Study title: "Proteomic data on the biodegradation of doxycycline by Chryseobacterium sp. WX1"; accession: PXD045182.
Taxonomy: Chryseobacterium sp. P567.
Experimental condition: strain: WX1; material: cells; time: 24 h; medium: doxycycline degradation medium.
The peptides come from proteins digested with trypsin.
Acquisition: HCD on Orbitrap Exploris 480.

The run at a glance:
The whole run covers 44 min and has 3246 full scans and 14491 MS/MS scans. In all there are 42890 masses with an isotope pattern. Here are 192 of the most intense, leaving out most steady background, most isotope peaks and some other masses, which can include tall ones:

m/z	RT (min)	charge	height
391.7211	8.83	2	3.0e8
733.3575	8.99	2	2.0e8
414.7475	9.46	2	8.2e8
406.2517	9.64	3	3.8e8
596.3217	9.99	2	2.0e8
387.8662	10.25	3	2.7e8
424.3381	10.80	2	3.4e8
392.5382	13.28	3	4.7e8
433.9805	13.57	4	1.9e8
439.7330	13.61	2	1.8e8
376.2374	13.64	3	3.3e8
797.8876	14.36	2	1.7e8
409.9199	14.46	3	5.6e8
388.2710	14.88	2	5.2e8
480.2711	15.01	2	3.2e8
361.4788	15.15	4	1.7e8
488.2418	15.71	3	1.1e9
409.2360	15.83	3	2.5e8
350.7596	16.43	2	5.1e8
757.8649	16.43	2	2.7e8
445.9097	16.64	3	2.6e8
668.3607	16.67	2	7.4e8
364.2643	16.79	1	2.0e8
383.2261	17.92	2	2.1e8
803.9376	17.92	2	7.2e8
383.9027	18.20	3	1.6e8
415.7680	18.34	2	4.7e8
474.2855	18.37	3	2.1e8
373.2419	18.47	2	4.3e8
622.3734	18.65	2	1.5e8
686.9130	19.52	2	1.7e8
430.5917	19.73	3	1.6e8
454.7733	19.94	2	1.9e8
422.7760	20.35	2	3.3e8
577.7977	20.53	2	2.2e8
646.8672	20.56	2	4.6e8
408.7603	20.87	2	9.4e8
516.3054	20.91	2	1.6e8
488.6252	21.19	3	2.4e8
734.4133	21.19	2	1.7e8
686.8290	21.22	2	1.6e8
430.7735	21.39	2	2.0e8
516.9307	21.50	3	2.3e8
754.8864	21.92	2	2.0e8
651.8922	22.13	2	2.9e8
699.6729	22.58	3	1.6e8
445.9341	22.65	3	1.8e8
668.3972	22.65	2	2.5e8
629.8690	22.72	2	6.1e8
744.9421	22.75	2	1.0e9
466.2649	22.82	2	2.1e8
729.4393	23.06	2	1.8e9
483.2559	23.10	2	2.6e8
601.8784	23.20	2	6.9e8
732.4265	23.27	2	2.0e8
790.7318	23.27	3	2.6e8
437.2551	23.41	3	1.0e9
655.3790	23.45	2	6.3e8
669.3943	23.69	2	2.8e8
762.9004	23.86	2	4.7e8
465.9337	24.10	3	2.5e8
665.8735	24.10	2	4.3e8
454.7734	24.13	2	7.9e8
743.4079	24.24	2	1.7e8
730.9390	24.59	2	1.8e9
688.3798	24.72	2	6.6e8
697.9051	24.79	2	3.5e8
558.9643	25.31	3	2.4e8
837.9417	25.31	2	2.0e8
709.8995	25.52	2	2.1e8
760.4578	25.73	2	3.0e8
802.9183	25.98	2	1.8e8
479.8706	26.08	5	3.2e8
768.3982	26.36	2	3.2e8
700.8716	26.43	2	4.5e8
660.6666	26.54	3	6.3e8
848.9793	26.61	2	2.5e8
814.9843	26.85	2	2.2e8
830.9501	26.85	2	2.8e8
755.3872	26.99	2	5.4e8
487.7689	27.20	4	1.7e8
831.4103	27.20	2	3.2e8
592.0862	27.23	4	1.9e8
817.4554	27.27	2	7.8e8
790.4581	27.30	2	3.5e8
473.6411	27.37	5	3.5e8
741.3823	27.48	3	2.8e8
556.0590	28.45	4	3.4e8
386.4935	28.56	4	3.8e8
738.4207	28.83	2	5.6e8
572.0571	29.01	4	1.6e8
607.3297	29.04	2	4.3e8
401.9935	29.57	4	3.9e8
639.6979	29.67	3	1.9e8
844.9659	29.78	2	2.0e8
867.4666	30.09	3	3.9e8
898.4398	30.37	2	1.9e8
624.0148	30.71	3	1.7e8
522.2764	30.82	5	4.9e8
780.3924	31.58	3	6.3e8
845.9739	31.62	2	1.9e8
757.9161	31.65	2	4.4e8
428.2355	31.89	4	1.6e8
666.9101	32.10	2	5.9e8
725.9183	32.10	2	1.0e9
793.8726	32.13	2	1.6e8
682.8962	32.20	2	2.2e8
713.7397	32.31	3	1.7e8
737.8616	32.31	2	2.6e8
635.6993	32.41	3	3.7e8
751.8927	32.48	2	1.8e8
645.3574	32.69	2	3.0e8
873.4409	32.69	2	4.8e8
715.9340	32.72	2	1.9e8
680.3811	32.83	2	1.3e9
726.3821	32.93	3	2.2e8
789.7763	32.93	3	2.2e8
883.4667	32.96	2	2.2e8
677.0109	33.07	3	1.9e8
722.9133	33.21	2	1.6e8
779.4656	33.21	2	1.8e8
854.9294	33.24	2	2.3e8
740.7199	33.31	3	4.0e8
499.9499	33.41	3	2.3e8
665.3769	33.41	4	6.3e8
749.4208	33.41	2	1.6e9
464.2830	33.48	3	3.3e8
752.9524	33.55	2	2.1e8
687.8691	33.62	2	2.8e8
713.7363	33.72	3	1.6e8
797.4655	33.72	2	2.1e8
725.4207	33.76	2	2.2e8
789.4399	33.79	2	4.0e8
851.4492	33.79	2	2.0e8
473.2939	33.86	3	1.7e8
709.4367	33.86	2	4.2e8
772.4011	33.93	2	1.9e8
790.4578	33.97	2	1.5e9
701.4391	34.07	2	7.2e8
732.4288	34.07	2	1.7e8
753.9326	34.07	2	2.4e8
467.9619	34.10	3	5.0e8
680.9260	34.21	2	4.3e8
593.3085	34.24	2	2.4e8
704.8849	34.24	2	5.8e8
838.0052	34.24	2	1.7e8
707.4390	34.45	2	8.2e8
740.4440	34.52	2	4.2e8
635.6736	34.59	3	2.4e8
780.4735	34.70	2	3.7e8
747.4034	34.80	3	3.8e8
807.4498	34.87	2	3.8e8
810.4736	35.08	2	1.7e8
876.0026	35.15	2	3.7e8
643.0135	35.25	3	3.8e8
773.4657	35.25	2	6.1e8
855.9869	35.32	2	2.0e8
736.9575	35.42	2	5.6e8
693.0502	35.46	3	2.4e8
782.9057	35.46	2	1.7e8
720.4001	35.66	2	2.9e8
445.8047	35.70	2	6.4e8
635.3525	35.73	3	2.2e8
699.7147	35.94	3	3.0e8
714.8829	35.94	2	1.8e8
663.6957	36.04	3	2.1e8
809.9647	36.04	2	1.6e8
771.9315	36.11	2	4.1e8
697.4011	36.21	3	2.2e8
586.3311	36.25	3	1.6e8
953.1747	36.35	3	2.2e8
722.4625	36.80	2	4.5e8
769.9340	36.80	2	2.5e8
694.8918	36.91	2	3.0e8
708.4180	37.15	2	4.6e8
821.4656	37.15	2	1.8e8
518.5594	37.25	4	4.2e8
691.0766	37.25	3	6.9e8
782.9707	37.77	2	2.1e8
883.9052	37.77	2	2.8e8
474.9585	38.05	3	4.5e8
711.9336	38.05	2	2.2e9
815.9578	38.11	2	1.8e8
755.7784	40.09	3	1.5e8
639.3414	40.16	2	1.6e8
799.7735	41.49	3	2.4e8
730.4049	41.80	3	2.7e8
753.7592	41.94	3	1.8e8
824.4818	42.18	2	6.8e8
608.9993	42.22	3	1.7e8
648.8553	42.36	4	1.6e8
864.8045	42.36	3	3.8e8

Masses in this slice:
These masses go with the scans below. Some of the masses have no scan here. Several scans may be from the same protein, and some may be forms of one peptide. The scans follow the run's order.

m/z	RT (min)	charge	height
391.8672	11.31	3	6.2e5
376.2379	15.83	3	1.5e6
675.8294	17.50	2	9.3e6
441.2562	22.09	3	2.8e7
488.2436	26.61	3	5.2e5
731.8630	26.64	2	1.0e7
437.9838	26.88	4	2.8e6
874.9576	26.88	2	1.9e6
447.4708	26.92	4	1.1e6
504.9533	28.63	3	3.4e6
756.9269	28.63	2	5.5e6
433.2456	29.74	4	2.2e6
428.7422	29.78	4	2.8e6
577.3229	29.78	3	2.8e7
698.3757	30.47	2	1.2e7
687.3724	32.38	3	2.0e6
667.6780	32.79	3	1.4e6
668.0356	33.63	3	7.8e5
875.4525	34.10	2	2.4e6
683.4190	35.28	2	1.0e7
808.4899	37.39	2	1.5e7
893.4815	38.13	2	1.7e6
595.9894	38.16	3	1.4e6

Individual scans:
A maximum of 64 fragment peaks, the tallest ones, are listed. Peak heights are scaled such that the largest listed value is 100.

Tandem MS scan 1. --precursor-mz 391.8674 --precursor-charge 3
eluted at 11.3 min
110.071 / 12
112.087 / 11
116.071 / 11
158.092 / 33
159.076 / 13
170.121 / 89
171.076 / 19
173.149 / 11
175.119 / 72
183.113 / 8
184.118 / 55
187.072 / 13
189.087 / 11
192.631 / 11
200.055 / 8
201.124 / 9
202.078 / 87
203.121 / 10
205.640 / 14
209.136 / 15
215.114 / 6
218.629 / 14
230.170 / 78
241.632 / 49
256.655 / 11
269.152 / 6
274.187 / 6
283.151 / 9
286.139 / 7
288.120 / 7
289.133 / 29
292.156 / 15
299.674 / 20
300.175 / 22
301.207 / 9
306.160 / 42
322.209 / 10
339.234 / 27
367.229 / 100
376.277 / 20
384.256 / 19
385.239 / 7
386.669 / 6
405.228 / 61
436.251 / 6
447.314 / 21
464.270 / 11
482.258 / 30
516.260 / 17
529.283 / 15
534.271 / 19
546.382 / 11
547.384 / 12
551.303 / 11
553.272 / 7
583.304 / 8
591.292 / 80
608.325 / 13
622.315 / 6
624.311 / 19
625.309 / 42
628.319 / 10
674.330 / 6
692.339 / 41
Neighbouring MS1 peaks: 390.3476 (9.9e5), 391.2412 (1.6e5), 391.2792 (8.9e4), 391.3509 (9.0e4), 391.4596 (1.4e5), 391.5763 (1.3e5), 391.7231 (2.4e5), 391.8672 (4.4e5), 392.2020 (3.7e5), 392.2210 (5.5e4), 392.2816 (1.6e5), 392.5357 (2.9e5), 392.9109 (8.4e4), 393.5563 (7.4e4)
Best match: (tmt)-HN(deam)TGEVMR [0.99]
Protein: 3-hydroxyacyl-CoA dehydrogenase (EU348_03945, A0A411DJ02, Chryseobacterium indologenes)
Peak labels: y1 = 175.119 | y2 = 306.160 | y3 = 405.228 | y3^2 = 203.121 | y4 = 534.271 | y5 = 591.292 | y6 = 692.339 | b1 = 367.229 | b1^2 = 184.118 | b2 = 482.258 | b2^2 = 241.632 | b3 = 583.304 | b3^2 = 292.156 | y1-NH3 = 158.092 | y2-NH3 = 289.133 | y4-H2O = 516.260 | y6-H2O = 674.330 | b3-H2O^2 = 283.151 | b4-H2O = 622.315 | a1 = 339.234 | int(TG) = 159.076 | int(GE) = 187.072 | int(GEV) = 286.139 | int(TGE) = 288.120 | H immonium = 110.071 | R-NH3 immonium = 112.087 | intact tag = 230.170

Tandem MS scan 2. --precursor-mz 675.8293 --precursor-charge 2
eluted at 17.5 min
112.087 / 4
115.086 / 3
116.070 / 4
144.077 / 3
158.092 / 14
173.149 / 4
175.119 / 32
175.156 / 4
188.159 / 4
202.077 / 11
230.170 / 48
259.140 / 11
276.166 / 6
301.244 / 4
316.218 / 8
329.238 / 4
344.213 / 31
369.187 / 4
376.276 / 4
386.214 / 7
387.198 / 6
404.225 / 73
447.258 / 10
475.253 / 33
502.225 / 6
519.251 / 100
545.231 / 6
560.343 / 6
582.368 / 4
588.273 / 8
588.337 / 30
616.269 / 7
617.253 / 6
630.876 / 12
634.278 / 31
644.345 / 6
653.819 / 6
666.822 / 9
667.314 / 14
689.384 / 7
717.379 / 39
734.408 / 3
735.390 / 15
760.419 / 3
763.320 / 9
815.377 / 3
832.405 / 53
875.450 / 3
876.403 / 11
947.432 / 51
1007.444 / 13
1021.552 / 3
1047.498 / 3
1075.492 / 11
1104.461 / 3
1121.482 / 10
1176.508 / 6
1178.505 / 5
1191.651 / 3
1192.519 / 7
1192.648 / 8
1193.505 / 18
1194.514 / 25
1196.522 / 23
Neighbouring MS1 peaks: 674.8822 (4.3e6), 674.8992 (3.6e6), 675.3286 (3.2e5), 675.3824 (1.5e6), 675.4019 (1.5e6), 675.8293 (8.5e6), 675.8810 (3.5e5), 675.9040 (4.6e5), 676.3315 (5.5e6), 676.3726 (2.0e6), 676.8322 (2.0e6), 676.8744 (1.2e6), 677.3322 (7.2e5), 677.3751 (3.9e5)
Best match: (tmt)-NMLEN(deam)DQTR [0.99]
Protein: Type VI secretion system contractile sheath small subunit (EU348_16565, A0A411DQP1, Chryseobacterium indologenes)
Peak labels: y1 = 175.119 | y2 = 276.166 | y3 = 404.225 | y4 = 519.251 | y5 = 634.278 | y6 = 763.320 | y7 = 876.403 | y8 = 1007.444 | b1 = 344.213 | b2 = 475.253 | b3 = 588.337 | b4 = 717.379 | b5 = 832.405 | b6 = 947.432 | b7 = 1075.492 | y1-NH3 = 158.092 | y2-NH3 = 259.140 | y3-H2O = 386.214 | y3-NH3 = 387.198 | y4-NH3 = 502.225 | y5-H2O = 616.269 | y5-NH3 = 617.253 | b5-NH3 = 815.377 | a1 = 316.218 | a2 = 447.258 | a3 = 560.343 | a4 = 689.384 | a7 = 1047.498 | precursor-H2O^2 = 666.822 | precursor-NH3^2 = 667.314 | R-NH3 immonium = 112.087 | intact tag = 230.170

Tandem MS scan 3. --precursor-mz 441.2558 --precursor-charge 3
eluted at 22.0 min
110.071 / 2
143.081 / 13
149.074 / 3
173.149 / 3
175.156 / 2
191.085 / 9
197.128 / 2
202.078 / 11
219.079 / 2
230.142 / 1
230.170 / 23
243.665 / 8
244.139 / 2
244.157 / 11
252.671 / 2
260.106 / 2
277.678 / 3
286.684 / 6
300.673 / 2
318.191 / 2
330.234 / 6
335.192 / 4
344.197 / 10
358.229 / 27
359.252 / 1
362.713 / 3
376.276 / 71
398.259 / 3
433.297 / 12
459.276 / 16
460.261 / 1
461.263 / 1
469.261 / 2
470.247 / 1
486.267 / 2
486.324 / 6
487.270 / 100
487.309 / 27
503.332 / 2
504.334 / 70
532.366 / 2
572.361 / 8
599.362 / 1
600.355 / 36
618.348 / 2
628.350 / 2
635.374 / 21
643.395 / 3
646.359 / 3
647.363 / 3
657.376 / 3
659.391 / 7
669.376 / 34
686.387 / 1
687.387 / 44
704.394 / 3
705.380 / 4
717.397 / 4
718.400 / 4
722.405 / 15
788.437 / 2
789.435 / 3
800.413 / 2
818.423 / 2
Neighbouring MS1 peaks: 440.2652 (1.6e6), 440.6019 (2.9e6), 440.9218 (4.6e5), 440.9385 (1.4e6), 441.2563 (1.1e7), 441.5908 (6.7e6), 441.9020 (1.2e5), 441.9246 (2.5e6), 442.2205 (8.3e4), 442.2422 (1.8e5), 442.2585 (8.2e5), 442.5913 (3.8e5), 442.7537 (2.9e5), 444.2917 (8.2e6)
Best match: (tmt)-QEISMQK(tmt) [0.99]
Protein: Ketoacyl-ACP synthase III (EU348_10565, A0A411DMQ1, Chryseobacterium indologenes)
Peak labels: y1 = 376.276 | y2 = 504.334 | y2^2 = 252.671 | y3 = 635.374 | y3^2 = 318.191 | y4 = 722.405 | b1 = 358.229 | b2 = 487.270 | b3 = 600.355 | b4 = 687.387 | b5 = 818.423 | y1-NH3 = 359.252 | y2-H2O = 486.324 | y2-NH3 = 487.309 | y2-NH3^2 = 244.157 | y3-NH3 = 618.348 | y4-H2O = 704.394 | y4-NH3 = 705.380 | b2-H2O = 469.261 | b2-NH3 = 470.247 | b4-H2O = 669.376 | b5-H2O = 800.413 | a1 = 330.234 | a2 = 459.276 | a3 = 572.361 | a4 = 659.391 | int(SM-CO) = 191.085 | int(SM) = 219.079 | int(MQ) = 260.106 | intact tag = 230.170

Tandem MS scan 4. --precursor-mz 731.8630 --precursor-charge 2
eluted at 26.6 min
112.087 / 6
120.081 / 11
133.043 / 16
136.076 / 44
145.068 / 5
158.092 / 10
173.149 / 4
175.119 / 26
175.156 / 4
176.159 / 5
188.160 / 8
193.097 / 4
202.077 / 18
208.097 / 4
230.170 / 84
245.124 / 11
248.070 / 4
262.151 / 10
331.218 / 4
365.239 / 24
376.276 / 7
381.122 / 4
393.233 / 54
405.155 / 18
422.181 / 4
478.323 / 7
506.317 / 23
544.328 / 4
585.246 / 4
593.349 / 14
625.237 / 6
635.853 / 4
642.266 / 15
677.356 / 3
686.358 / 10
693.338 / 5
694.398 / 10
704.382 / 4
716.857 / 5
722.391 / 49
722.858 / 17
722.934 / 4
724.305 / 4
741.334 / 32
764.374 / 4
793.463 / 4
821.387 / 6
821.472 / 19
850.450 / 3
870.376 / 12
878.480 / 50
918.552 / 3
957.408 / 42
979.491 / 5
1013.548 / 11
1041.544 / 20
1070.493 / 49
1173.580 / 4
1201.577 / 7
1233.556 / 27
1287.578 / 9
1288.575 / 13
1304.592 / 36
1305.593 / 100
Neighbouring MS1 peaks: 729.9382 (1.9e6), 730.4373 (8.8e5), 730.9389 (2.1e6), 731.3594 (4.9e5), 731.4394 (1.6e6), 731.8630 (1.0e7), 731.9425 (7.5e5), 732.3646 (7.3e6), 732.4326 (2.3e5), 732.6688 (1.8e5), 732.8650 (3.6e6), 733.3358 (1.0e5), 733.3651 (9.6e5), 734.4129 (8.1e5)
Best match: (tmt)-YLSEVGYC(cam)SR [0.99]
Protein: Pseudouridine synthase (rluF, A0AAJ1R3Y1, Chryseobacterium gambrini)
Peak labels: y1 = 175.119 | y2 = 262.151 | y3 = 422.181 | y4 = 585.246 | y5 = 642.266 | y6 = 741.334 | y7 = 870.376 | y8 = 957.408 | y9 = 1070.493 | b1 = 393.233 | b2 = 506.317 | b3 = 593.349 | b4 = 722.391 | b6 = 878.480 | b7 = 1041.544 | b8 = 1201.577 | y1-NH3 = 158.092 | y2-NH3 = 245.124 | y3-NH3 = 405.155 | y5-NH3 = 625.237 | y6-NH3 = 724.305 | b4-H2O = 704.382 | a1 = 365.239 | a2 = 478.323 | a4 = 694.398 | a7 = 1013.548 | a8 = 1173.580 | precursor-H2O^2 = 722.858 | int(C(cam)S) = 248.070 | int(GYC(cam)) = 381.122 | R-NH3 immonium = 112.087 | C(cam) immonium = 133.043 | Y immonium = 136.076 | intact tag = 230.170

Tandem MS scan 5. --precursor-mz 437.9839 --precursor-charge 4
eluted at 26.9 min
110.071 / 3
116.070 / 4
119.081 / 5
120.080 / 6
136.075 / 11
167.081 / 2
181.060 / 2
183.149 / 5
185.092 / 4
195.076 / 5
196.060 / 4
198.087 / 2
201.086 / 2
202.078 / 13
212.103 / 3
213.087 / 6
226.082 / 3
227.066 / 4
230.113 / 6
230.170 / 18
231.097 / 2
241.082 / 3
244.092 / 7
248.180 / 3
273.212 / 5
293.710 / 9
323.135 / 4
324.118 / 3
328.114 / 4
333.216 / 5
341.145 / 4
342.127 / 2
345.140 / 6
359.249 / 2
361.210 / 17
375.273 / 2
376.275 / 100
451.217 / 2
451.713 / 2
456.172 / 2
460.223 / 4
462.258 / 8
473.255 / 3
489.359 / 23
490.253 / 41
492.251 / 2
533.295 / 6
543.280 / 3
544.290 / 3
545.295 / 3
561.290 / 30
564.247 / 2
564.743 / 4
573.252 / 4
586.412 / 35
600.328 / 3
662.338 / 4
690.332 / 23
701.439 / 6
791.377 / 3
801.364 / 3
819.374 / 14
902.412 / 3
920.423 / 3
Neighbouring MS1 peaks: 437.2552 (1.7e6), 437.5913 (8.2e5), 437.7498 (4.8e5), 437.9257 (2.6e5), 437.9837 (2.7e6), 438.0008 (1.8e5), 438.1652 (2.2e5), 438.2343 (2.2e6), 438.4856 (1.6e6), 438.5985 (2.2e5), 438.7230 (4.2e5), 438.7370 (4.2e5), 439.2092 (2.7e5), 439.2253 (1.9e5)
Best match: (tmt)-MEAEETQDPLK(tmt) [0.99]
Protein: 3-hydroxyacyl-CoA dehydrogenase (EU348_03945, A0A411DJ02, Chryseobacterium indologenes)
Peak labels: y1 = 376.275 | y2 = 489.359 | y3 = 586.412 | y3^2 = 293.710 | y4 = 701.439 | b1 = 361.210 | b2 = 490.253 | b3 = 561.290 | b4 = 690.332 | b5 = 819.374 | b6 = 920.423 | y1-NH3 = 359.249 | b3-H2O = 543.280 | b5-H2O = 801.364 | b6-H2O = 902.412 | a1 = 333.216 | a2 = 462.258 | a3 = 533.295 | a4 = 662.338 | a5 = 791.377 | int(DP-CO) = 185.092 | int(EA) = 201.086 | int(TQ-H2O) = 212.103 | int(DP) = 213.087 | int(TQ) = 230.113 | int(ET) = 231.097 | int(QD) = 244.092 | int(QDP) = 341.145 | int(TQD) = 345.140 | intact tag = 230.170

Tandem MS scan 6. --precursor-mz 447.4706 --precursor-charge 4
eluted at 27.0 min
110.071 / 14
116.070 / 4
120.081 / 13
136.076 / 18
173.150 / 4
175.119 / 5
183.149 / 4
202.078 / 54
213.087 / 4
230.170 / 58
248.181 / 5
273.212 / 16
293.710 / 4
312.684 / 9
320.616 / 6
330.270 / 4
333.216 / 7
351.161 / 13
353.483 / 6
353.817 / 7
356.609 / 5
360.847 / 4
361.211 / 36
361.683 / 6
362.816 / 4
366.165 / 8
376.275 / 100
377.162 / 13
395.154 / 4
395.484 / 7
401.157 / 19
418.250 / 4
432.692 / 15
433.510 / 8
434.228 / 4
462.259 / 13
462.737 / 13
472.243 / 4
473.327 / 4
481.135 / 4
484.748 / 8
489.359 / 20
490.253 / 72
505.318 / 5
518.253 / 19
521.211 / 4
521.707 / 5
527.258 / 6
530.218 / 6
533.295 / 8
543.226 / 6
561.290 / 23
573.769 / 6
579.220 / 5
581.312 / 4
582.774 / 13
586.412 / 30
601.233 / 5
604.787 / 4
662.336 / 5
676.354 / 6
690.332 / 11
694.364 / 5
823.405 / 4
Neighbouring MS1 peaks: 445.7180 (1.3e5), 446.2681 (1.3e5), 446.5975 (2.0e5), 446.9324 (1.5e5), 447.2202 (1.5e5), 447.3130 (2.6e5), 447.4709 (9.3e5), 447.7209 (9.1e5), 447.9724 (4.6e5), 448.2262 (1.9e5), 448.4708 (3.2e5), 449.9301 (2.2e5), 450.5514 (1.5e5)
Against scan 5, the neutral mass is about 37.95 Da heavier. Recurring here: that scan's b1, b2, b3, b4, y1, y2, y3 and y3^2.
Best match: (tmt)-MEAEETQDPLK(tmt), carrying a calcium ion in place of two protons (+37.947 Da) at an undetermined site [0.90]
Protein: 3-hydroxyacyl-CoA dehydrogenase (EU348_03945, A0A411DJ02, Chryseobacterium indologenes)
Peak labels: y1 = 376.275 | y2 = 489.359 | y3 = 586.412 | y3^2 = 293.710 | y5^2 = 434.228 | y6^2 = 484.748 | b1 = 361.211 | b2 = 490.253 | b3 = 561.290 | b4 = 690.332 | y4-NH3^2 = 361.683 | y8-H2O^2 = 604.787 | b2-H2O = 472.243 | a1 = 333.216 | a2 = 462.259 | a3 = 533.295 | a4 = 662.336 | intact tag = 230.170

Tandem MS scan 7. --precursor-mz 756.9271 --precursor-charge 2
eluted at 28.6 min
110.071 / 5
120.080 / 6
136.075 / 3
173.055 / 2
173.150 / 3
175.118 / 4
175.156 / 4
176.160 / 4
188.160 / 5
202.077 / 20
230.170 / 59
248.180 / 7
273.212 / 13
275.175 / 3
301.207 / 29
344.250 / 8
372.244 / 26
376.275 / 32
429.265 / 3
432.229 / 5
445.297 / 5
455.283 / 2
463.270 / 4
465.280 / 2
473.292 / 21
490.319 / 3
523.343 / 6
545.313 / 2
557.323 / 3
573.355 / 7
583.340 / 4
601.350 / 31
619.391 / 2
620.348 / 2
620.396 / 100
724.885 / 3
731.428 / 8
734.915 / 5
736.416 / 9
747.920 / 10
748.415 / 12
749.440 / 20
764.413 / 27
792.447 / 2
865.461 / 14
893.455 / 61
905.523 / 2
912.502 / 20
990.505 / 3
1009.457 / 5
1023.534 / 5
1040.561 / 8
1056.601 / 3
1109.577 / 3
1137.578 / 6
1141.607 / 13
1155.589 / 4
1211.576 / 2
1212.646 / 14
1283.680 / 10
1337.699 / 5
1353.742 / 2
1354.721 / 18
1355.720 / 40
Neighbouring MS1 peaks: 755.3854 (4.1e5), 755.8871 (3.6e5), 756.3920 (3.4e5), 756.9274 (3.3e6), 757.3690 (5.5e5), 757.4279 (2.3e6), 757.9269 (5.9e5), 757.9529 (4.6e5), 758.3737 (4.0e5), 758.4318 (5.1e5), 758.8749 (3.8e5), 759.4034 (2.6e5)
Best match: (tmt)-AATQYEPFK(tmt) [0.99]
Protein: ABC transporter permease (EU348_02925, A0A411DIF8, Chryseobacterium indologenes)
Peak labels: y1 = 376.275 | y2 = 523.343 | y3 = 620.396 | y4 = 749.440 | y5 = 912.502 | y6 = 1040.561 | y7 = 1141.607 | y8 = 1212.646 | b1 = 301.207 | b2 = 372.244 | b3 = 473.292 | b4 = 601.350 | b5 = 764.413 | b6 = 893.455 | b7 = 990.505 | b8 = 1137.578 | y4-H2O = 731.428 | y6-NH3 = 1023.534 | b3-H2O = 455.283 | b4-H2O = 583.340 | a1 = 273.212 | a2 = 344.250 | a3 = 445.297 | a4 = 573.355 | a5 = 736.416 | a6 = 865.461 | a8 = 1109.577 | precursor-H2O^2 = 747.920 | precursor-NH3^2 = 748.415 | F immonium = 120.080 | Y immonium = 136.075 | intact tag = 230.170

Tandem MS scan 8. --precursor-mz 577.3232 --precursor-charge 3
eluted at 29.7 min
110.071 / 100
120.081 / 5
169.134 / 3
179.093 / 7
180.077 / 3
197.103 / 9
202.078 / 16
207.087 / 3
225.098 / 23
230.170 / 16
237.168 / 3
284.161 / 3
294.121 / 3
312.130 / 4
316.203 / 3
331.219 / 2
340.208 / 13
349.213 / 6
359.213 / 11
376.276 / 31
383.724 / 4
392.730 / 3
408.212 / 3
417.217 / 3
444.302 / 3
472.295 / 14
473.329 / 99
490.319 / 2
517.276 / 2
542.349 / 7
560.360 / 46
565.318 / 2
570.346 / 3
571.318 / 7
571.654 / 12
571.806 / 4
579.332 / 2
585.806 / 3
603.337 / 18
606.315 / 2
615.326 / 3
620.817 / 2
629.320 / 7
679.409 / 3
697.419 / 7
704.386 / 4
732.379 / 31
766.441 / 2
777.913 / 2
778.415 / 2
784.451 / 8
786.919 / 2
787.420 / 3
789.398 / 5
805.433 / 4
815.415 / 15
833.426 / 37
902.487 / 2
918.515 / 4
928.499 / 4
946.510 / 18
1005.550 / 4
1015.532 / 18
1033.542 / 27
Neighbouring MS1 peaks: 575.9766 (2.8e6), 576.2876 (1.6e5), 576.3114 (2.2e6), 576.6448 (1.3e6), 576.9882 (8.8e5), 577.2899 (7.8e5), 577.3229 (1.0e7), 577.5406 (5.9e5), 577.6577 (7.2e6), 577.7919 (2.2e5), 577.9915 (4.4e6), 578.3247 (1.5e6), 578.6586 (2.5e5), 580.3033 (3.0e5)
Best match: (tmt)-EIMETLSHSPK(tmt) [0.99]
Protein: Aspartate aminotransferase family protein (EU348_05490, A0A411DU21, Chryseobacterium indologenes)
Peak labels: y1 = 376.276 | y2 = 473.329 | y2^2 = 237.168 | y3 = 560.360 | y4 = 697.419 | y4^2 = 349.213 | y5 = 784.451 | y5^2 = 392.730 | b1 = 359.213 | b2 = 472.295 | b3 = 603.337 | b4 = 732.379 | b5 = 833.426 | b6 = 946.510 | b7 = 1033.542 | b8^2 = 585.806 | b9^2 = 629.320 | y3-H2O = 542.349 | y4-H2O = 679.409 | y4-H2O^2 = 340.208 | y5-H2O = 766.441 | y5-H2O^2 = 383.724 | b5-H2O = 815.415 | b6-H2O = 928.499 | b7-H2O = 1015.532 | a1 = 331.219 | a2 = 444.302 | a4 = 704.386 | a5 = 805.433 | a6 = 918.515 | a7 = 1005.550 | precursor-H2O^3 = 571.318 | int(SH-CO) = 197.103 | int(SH-H2O) = 207.087 | int(SH) = 225.098 | int(SHS-H2O) = 294.121 | int(SHS) = 312.130 | H immonium = 110.071 | intact tag = 230.170 | precursor-H2O^3 iso1 = 571.654

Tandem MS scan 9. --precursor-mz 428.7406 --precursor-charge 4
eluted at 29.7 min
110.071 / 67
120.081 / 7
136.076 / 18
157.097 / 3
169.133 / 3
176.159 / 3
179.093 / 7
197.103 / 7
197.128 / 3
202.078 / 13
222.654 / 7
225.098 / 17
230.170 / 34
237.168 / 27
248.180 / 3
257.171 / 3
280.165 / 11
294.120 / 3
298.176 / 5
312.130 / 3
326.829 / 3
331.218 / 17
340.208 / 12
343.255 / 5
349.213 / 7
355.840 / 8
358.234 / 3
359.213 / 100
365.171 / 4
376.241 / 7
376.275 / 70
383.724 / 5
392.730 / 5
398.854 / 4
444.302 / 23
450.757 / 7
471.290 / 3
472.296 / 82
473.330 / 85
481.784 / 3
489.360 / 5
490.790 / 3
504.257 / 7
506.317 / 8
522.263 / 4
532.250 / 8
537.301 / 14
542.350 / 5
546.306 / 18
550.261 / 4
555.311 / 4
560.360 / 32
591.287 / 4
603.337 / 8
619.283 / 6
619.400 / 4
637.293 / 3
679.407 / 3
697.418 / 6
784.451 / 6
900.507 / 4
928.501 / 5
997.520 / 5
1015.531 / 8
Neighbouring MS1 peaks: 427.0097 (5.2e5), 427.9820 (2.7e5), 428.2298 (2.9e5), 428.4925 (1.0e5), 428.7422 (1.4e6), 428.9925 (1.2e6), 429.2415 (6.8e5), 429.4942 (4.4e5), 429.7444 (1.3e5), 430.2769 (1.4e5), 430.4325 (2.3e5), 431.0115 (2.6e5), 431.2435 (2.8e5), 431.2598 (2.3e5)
Against scan 8, the neutral mass is about 18.01 Da lighter. Shared peaks include that scan's y1, y2, y2^2, y3, y4, y4^2, y5 and y5^2. Moved by the same mass: scan 8's b6 to 928.501, b7 to 1015.531.
Best match: (tmt)-EIMET(-h2o)LSHSPK(tmt) [0.80]
Protein: Aspartate aminotransferase family protein (EU348_05490, A0A411DU21, Chryseobacterium indologenes), if the peptide is right
Peak labels: y1 = 376.275 | y2 = 473.330 | y2^2 = 237.168 | y3 = 560.360 | y4 = 697.418 | y4^2 = 349.213 | y5 = 784.451 | y5^2 = 392.730 | y7^2 = 490.790 | y8^2 = 555.311 | b1 = 359.213 | b2 = 472.296 | b3 = 603.337 | b6 = 928.501 | b7 = 1015.531 | y3-H2O = 542.350 | y4-H2O = 679.407 | y4-H2O^2 = 340.208 | y5-H2O^2 = 383.724 | y7-H2O^2 = 481.784 | y8-H2O^2 = 546.306 | b7-H2O = 997.520 | a1 = 331.218 | a2 = 444.302 | a6 = 900.507 | int(T(-h2o)L-CO) = 169.133 | int(SH-CO) = 197.103 | int(T(-h2o)L) = 197.128 | int(SH) = 225.098 | int(SHS-H2O) = 294.120 | int(SHS) = 312.130 | H immonium = 110.071 | intact tag = 230.170

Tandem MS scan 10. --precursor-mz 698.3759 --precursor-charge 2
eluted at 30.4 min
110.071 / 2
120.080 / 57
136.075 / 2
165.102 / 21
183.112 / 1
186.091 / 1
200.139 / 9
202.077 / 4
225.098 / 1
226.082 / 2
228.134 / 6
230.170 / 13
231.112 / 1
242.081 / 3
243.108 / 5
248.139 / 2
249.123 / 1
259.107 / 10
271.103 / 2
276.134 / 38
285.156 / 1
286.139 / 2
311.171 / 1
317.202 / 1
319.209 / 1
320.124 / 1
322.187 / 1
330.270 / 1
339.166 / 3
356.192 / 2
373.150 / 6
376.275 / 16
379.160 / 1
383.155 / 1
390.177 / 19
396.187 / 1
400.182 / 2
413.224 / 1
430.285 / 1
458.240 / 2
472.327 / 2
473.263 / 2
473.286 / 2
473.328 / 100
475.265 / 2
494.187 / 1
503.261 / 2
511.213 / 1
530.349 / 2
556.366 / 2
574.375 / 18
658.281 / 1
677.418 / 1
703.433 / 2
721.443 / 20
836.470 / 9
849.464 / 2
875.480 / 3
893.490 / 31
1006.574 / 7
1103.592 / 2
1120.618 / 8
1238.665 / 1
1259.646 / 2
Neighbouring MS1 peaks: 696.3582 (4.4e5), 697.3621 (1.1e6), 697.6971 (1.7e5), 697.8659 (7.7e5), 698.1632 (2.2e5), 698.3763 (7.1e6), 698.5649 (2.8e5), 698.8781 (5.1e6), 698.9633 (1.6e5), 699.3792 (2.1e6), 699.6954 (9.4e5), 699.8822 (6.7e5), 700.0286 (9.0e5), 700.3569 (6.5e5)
Best match: FQNLGDFTPK(tmt) [0.99]
Protein: Type VI secretion system contractile sheath small subunit (EU348_16565, A0A411DQP1, Chryseobacterium indologenes)
Peak labels: y1 = 376.275 | y2 = 473.328 | y3 = 574.375 | y4 = 721.443 | y5 = 836.470 | y6 = 893.490 | y7 = 1006.574 | y8 = 1120.618 | b2 = 276.134 | b3 = 390.177 | b4 = 503.261 | y3-H2O = 556.366 | y4-H2O = 703.433 | y6-H2O = 875.480 | y8-NH3 = 1103.592 | b2-NH3 = 259.107 | b3-NH3 = 373.150 | b6-NH3 = 658.281 | a2 = 248.139 | a4 = 475.265 | int(NL-CO) = 200.139 | int(NL) = 228.134 | int(FT-H2O) = 231.112 | int(QN) = 243.108 | int(FT) = 249.123 | int(NLG) = 285.156 | int(LGD) = 286.139 | int(GDF) = 320.124 | int(QNL) = 356.192 | int(NLGD) = 400.182 | F immonium = 120.080 | intact tag = 230.170

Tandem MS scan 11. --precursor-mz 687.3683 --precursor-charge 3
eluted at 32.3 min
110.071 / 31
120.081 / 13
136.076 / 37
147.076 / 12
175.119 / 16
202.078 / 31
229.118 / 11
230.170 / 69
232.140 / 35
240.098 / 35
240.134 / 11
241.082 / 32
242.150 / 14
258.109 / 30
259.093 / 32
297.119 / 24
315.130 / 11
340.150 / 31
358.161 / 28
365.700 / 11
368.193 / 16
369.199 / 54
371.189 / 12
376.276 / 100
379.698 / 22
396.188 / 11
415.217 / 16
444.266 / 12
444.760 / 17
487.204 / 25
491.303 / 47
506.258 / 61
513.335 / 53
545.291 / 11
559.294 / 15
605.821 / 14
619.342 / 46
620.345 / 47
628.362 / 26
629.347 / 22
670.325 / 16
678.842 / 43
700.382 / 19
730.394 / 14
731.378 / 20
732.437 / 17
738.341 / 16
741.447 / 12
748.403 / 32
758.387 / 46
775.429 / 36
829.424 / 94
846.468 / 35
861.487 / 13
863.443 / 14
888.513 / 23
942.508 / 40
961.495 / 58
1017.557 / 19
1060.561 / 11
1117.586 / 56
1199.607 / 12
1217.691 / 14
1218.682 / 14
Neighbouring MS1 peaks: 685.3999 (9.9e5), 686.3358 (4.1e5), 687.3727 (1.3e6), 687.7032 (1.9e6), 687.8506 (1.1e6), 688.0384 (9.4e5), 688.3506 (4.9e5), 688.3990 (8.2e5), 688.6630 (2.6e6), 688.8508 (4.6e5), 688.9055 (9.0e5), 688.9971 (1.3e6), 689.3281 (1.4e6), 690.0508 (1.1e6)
Best match: (tmt)-VDANEAIQ(deam)QIQEN(deam)K(tmt) [0.50] / (tmt)-VDANEAIQQ(deam)IQEN(deam)K(tmt) [0.45]
Same sequence; the site is what is uncertain.
Protein: a variant or close relative of Type VI secretion system contractile sheath small subunit (EU348_16565, A0A411DQP1, Chryseobacterium indologenes)
Peak labels (best match): y1 = 376.276 | y2 = 491.303 | y3 = 620.345 | y4 = 748.403 | y5 = 861.487 | b2 = 444.266 | b4 = 629.347 | b5 = 758.387 | b6 = 829.424 | b7 = 942.508 | b9 = 1199.607 | y4-H2O = 730.394 | y4-NH3 = 731.378 | y4-H2O^2 = 365.700 | int(ANE-H2O) = 297.119 | int(ANE) = 315.130 | int(IQ(deam)Q) = 371.189 | intact tag = 230.170

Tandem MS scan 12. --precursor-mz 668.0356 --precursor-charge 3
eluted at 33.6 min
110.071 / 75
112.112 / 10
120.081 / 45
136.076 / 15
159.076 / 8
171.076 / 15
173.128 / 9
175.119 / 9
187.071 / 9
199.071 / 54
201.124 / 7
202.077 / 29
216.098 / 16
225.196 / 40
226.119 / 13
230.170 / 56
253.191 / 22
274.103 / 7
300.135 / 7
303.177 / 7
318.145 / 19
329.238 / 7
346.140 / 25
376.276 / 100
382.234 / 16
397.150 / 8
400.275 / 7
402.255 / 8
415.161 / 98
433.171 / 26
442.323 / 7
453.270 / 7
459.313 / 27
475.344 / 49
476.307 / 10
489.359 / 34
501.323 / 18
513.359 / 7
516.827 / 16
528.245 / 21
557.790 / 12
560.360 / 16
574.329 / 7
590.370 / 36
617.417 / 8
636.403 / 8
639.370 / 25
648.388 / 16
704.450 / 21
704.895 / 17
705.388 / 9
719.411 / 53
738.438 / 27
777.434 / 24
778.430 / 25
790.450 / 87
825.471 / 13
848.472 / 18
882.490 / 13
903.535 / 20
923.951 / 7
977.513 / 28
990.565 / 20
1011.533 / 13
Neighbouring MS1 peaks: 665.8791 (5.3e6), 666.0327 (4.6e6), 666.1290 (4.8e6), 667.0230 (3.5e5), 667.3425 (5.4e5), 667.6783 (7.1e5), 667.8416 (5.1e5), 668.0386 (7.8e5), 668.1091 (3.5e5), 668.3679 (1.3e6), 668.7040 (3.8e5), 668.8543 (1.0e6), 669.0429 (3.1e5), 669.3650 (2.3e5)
Best match: (tmt)-VFYVSGEESASQIK(tmt) [0.99]
Protein: DNA repair protein RadA (radA, A0A1N7LLG1, Chryseobacterium gambrini)
Peak labels: y1 = 376.276 | y2 = 489.359 | y3 = 617.417 | y4 = 704.450 | b1 = 329.238 | b2 = 476.307 | b3 = 639.370 | b4 = 738.438 | b5 = 825.471 | b6 = 882.490 | b7 = 1011.533 | int(SGE) = 274.103 | F immonium = 120.081 | Y immonium = 136.076 | intact tag = 230.170

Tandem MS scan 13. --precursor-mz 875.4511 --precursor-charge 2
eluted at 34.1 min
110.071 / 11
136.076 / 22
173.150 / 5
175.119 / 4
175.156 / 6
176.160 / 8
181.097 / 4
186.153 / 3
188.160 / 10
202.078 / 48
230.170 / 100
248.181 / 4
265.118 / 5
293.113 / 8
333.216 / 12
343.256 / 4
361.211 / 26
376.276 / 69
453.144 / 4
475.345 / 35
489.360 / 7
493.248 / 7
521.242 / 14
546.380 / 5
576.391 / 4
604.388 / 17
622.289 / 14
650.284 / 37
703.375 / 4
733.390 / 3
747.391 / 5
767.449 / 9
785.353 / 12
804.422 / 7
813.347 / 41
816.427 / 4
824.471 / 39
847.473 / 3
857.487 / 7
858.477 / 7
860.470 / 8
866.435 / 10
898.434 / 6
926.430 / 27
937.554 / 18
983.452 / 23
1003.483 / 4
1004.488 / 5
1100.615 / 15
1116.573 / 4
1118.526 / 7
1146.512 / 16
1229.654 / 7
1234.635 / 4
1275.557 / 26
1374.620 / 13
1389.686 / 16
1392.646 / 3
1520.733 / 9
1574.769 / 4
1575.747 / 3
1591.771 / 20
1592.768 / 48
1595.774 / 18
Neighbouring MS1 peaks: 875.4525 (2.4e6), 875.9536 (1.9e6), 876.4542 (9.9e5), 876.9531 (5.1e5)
Best match: (tmt)-MC(cam)EYLGYEVK(tmt) [0.99]
Protein: Pseudouridine synthase (rluF, A0AAJ1R3Y1, Chryseobacterium gambrini)
Peak labels: y1 = 376.276 | y2 = 475.345 | y3 = 604.388 | y4 = 767.449 | y5 = 824.471 | y6 = 937.554 | y7 = 1100.615 | y8 = 1229.654 | y9 = 1389.686 | b1 = 361.211 | b2 = 521.242 | b3 = 650.284 | b4 = 813.347 | b5 = 926.430 | b6 = 983.452 | b7 = 1146.512 | b8 = 1275.557 | b9 = 1374.620 | a1 = 333.216 | a2 = 493.248 | a3 = 622.289 | a4 = 785.353 | a5 = 898.434 | a7 = 1118.526 | int(EY-CO) = 265.118 | int(EY) = 293.113 | int(C(cam)EY) = 453.144 | Y immonium = 136.076 | intact tag = 230.170

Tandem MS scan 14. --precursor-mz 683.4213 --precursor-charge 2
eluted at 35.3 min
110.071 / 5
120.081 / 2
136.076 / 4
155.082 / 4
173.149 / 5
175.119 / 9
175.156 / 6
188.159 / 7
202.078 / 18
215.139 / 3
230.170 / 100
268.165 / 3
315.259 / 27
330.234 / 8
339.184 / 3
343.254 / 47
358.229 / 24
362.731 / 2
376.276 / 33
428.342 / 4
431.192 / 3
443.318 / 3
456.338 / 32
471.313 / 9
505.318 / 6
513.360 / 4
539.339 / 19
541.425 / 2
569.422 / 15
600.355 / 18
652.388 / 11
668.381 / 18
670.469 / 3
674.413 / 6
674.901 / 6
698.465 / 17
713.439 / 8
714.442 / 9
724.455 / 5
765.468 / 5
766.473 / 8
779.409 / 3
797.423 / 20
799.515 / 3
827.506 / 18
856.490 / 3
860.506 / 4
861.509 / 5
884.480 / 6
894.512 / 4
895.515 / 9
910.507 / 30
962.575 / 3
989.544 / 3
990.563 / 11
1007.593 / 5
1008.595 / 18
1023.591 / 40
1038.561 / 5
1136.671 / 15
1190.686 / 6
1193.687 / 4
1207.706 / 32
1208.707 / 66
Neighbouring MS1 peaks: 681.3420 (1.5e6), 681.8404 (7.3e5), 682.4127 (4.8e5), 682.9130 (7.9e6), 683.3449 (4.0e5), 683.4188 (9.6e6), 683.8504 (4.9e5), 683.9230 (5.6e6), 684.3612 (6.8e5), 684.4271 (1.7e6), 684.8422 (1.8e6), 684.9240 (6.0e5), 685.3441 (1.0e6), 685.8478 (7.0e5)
Best match: (tmt)-IILEEYK(tmt) [0.99]
Protein: Isopentenyl-diphosphate delta-isomerase (AOB46_05435, A0A0N0ZVX5, Chryseobacterium indologenes)
Peak labels: y1 = 376.276 | y2 = 539.339 | y3 = 668.381 | y4 = 797.423 | y5 = 910.507 | y6 = 1023.591 | b1 = 343.254 | b2 = 456.338 | b3 = 569.422 | b4 = 698.465 | b5 = 827.506 | b6 = 990.563 | y4-H2O = 779.409 | a1 = 315.259 | a2 = 428.342 | a3 = 541.425 | a4 = 670.469 | a5 = 799.515 | a6 = 962.575 | precursor-H2O^2 = 674.413 | Y immonium = 136.076 | intact tag = 230.170

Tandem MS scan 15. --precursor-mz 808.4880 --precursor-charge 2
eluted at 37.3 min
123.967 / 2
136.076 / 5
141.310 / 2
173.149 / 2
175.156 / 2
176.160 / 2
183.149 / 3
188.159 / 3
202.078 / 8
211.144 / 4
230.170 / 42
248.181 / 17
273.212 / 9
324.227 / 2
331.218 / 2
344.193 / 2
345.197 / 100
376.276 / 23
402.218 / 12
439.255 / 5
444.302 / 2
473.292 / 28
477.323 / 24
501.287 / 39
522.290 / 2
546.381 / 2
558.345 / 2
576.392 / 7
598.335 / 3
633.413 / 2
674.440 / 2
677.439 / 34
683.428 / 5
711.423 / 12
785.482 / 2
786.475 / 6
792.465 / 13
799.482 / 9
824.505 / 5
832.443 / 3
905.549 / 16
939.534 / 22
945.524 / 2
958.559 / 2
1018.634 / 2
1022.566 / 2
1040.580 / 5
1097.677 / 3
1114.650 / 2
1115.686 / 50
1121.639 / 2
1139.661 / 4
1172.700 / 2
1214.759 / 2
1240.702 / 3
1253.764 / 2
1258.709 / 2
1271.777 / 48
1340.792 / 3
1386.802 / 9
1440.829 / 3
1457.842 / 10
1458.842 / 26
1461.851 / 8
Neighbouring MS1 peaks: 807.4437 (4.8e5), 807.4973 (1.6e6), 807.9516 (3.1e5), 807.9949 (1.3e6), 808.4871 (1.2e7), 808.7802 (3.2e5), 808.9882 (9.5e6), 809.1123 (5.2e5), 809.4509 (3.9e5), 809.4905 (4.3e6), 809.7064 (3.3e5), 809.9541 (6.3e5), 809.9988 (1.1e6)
Best match: (tmt)-N(deam)GVPILDTVTK(tmt) [0.99]
Protein: Pseudouridine synthase (rluF, A0AAJ1R3Y1, Chryseobacterium gambrini)
Peak labels: y1 = 376.276 | y2 = 477.323 | y3 = 576.392 | y4 = 677.439 | y5 = 792.465 | y6 = 905.549 | y7 = 1018.634 | y8 = 1115.686 | y8^2 = 558.345 | y9 = 1214.759 | y10 = 1271.777 | b1 = 345.197 | b2 = 402.218 | b3 = 501.287 | b4 = 598.335 | b5 = 711.423 | b6 = 824.505 | b7 = 939.534 | b8 = 1040.580 | b10 = 1240.702 | y8-H2O = 1097.677 | y10-H2O = 1253.764 | b8-H2O = 1022.566 | b9-H2O = 1121.639 | a3 = 473.292 | a5 = 683.428 | precursor-H2O^2 = 799.482 | int(PI-CO) = 183.149 | int(PI) = 211.144 | int(PIL) = 324.227 | int(PILD) = 439.255 | intact tag = 230.170

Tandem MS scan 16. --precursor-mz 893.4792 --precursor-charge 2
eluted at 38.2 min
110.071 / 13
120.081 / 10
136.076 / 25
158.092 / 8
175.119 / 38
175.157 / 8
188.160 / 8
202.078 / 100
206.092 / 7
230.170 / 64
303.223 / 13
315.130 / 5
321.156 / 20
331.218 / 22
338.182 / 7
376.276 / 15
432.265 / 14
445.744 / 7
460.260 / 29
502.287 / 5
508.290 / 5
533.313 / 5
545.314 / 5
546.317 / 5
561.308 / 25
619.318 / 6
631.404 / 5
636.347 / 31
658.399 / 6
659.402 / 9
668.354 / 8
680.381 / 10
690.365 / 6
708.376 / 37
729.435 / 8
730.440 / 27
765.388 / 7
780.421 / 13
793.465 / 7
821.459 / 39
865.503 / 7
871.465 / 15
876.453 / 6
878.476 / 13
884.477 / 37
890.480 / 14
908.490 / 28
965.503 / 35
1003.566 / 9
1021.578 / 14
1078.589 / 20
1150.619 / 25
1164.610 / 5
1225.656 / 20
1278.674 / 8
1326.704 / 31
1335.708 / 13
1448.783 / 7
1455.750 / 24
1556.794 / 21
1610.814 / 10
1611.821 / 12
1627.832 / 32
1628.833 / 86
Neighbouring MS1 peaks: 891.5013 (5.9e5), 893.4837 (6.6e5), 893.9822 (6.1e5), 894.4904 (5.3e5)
Best match: (tmt)-TETFISLEQGIYR [0.99]
Protein: Winged helix-turn-helix transcriptional regulator (EG352_11560, A0A1Z3W576, Chryseobacterium indologenes)
Peak labels: y1 = 175.119 | y2 = 338.182 | y4 = 508.290 | y5 = 636.347 | y6 = 765.388 | y7 = 878.476 | y8 = 965.503 | y9 = 1078.589 | y10 = 1225.656 | y11 = 1326.704 | y12 = 1455.750 | b1 = 331.218 | b2 = 460.260 | b3 = 561.308 | b4 = 708.376 | b5 = 821.459 | b6 = 908.490 | b7 = 1021.578 | b8 = 1150.619 | b9 = 1278.674 | b10 = 1335.708 | b11 = 1448.783 | y1-NH3 = 158.092 | y2-NH3 = 321.156 | y5-NH3 = 619.318 | b4-H2O = 690.365 | b6-H2O = 890.480 | b7-H2O = 1003.566 | a1 = 303.223 | a2 = 432.265 | a3 = 533.313 | a4 = 680.381 | a5 = 793.465 | precursor-H2O^2 = 884.477 | int(EQG) = 315.130 | F immonium = 120.081 | Y immonium = 136.076 | intact tag = 230.170

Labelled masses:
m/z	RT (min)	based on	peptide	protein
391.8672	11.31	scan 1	(tmt)-HN(deam)TGEVMR	3-hydroxyacyl-CoA dehydrogenase (A0A411DJ02)
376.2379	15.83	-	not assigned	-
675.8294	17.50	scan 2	(tmt)-NMLEN(deam)DQTR	Type VI secretion system contractile sheath small subunit (A0A411DQP1)
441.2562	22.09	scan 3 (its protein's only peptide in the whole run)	(tmt)-QEISMQK(tmt)	Ketoacyl-ACP synthase III (A0A411DMQ1) (rests on one peptide)
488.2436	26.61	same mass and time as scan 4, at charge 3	(tmt)-YLSEVGYC(cam)SR	rluF
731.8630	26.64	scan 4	(tmt)-YLSEVGYC(cam)SR	rluF
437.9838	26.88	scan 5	(tmt)-MEAEETQDPLK(tmt)	3-hydroxyacyl-CoA dehydrogenase (A0A411DJ02)
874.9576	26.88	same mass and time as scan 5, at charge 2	(tmt)-MEAEETQDPLK(tmt)	3-hydroxyacyl-CoA dehydrogenase (A0A411DJ02)
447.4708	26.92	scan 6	(tmt)-MEAEETQDPLK(tmt) + a calcium ion in place of two protons (+37.947 Da) (site open)	3-hydroxyacyl-CoA dehydrogenase (A0A411DJ02)
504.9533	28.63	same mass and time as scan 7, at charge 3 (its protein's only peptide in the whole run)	(tmt)-AATQYEPFK(tmt)	ABC transporter permease (A0A411DIF8) (rests on one peptide)
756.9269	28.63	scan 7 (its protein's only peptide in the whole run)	(tmt)-AATQYEPFK(tmt)	ABC transporter permease (A0A411DIF8) (rests on one peptide)
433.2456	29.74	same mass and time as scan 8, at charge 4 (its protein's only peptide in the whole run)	(tmt)-EIMETLSHSPK(tmt)	Aspartate aminotransferase family protein (A0A411DU21) (rests on one peptide)
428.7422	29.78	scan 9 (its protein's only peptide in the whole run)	(tmt)-EIMET(-h2o)LSHSPK(tmt) (uncertain)	Aspartate aminotransferase family protein (A0A411DU21), if the peptide is right (rests on one peptide)
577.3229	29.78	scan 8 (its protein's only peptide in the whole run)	(tmt)-EIMETLSHSPK(tmt)	Aspartate aminotransferase family protein (A0A411DU21) (rests on one peptide)
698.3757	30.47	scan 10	FQNLGDFTPK(tmt)	Type VI secretion system contractile sheath small subunit (A0A411DQP1)
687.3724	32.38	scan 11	(tmt)-VDANEAIQ(deam)QIQEN(deam)K(tmt) (site uncertain)	a variant or close relative of Type VI secretion system contractile sheath small subunit (A0A411DQP1)
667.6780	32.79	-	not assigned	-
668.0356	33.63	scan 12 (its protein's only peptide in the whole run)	(tmt)-VFYVSGEESASQIK(tmt)	radA (rests on one peptide)
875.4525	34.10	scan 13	(tmt)-MC(cam)EYLGYEVK(tmt)	rluF
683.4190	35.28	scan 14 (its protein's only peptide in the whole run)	(tmt)-IILEEYK(tmt)	Isopentenyl-diphosphate delta-isomerase (A0A0N0ZVX5) (rests on one peptide)
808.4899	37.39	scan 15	(tmt)-N(deam)GVPILDTVTK(tmt)	rluF
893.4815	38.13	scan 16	(tmt)-TETFISLEQGIYR	Winged helix-turn-helix transcriptional regulator (A0A1Z3W576)
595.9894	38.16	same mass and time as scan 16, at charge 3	(tmt)-TETFISLEQGIYR	Winged helix-turn-helix transcriptional regulator (A0A1Z3W576)

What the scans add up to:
- Scans 1, 5 and 6: 2 peptides of 3-hydroxyacyl-CoA dehydrogenase (EU348_03945, A0A411DJ02, Chryseobacterium indologenes). These scans cover residues 149-156 and 248-258 of its 298 residues.
- Scans 2, 10 and 11: 3 peptides of Type VI secretion system contractile sheath small subunit (EU348_16565, A0A411DQP1, Chryseobacterium indologenes) or of its close relatives.
- Scans 4, 13 and 15: 3 peptides of Pseudouridine synthase (rluF, A0AAJ1R3Y1, Chryseobacterium gambrini). These scans cover residues 9-18, 152-162 and 189-198 of its 240 residues.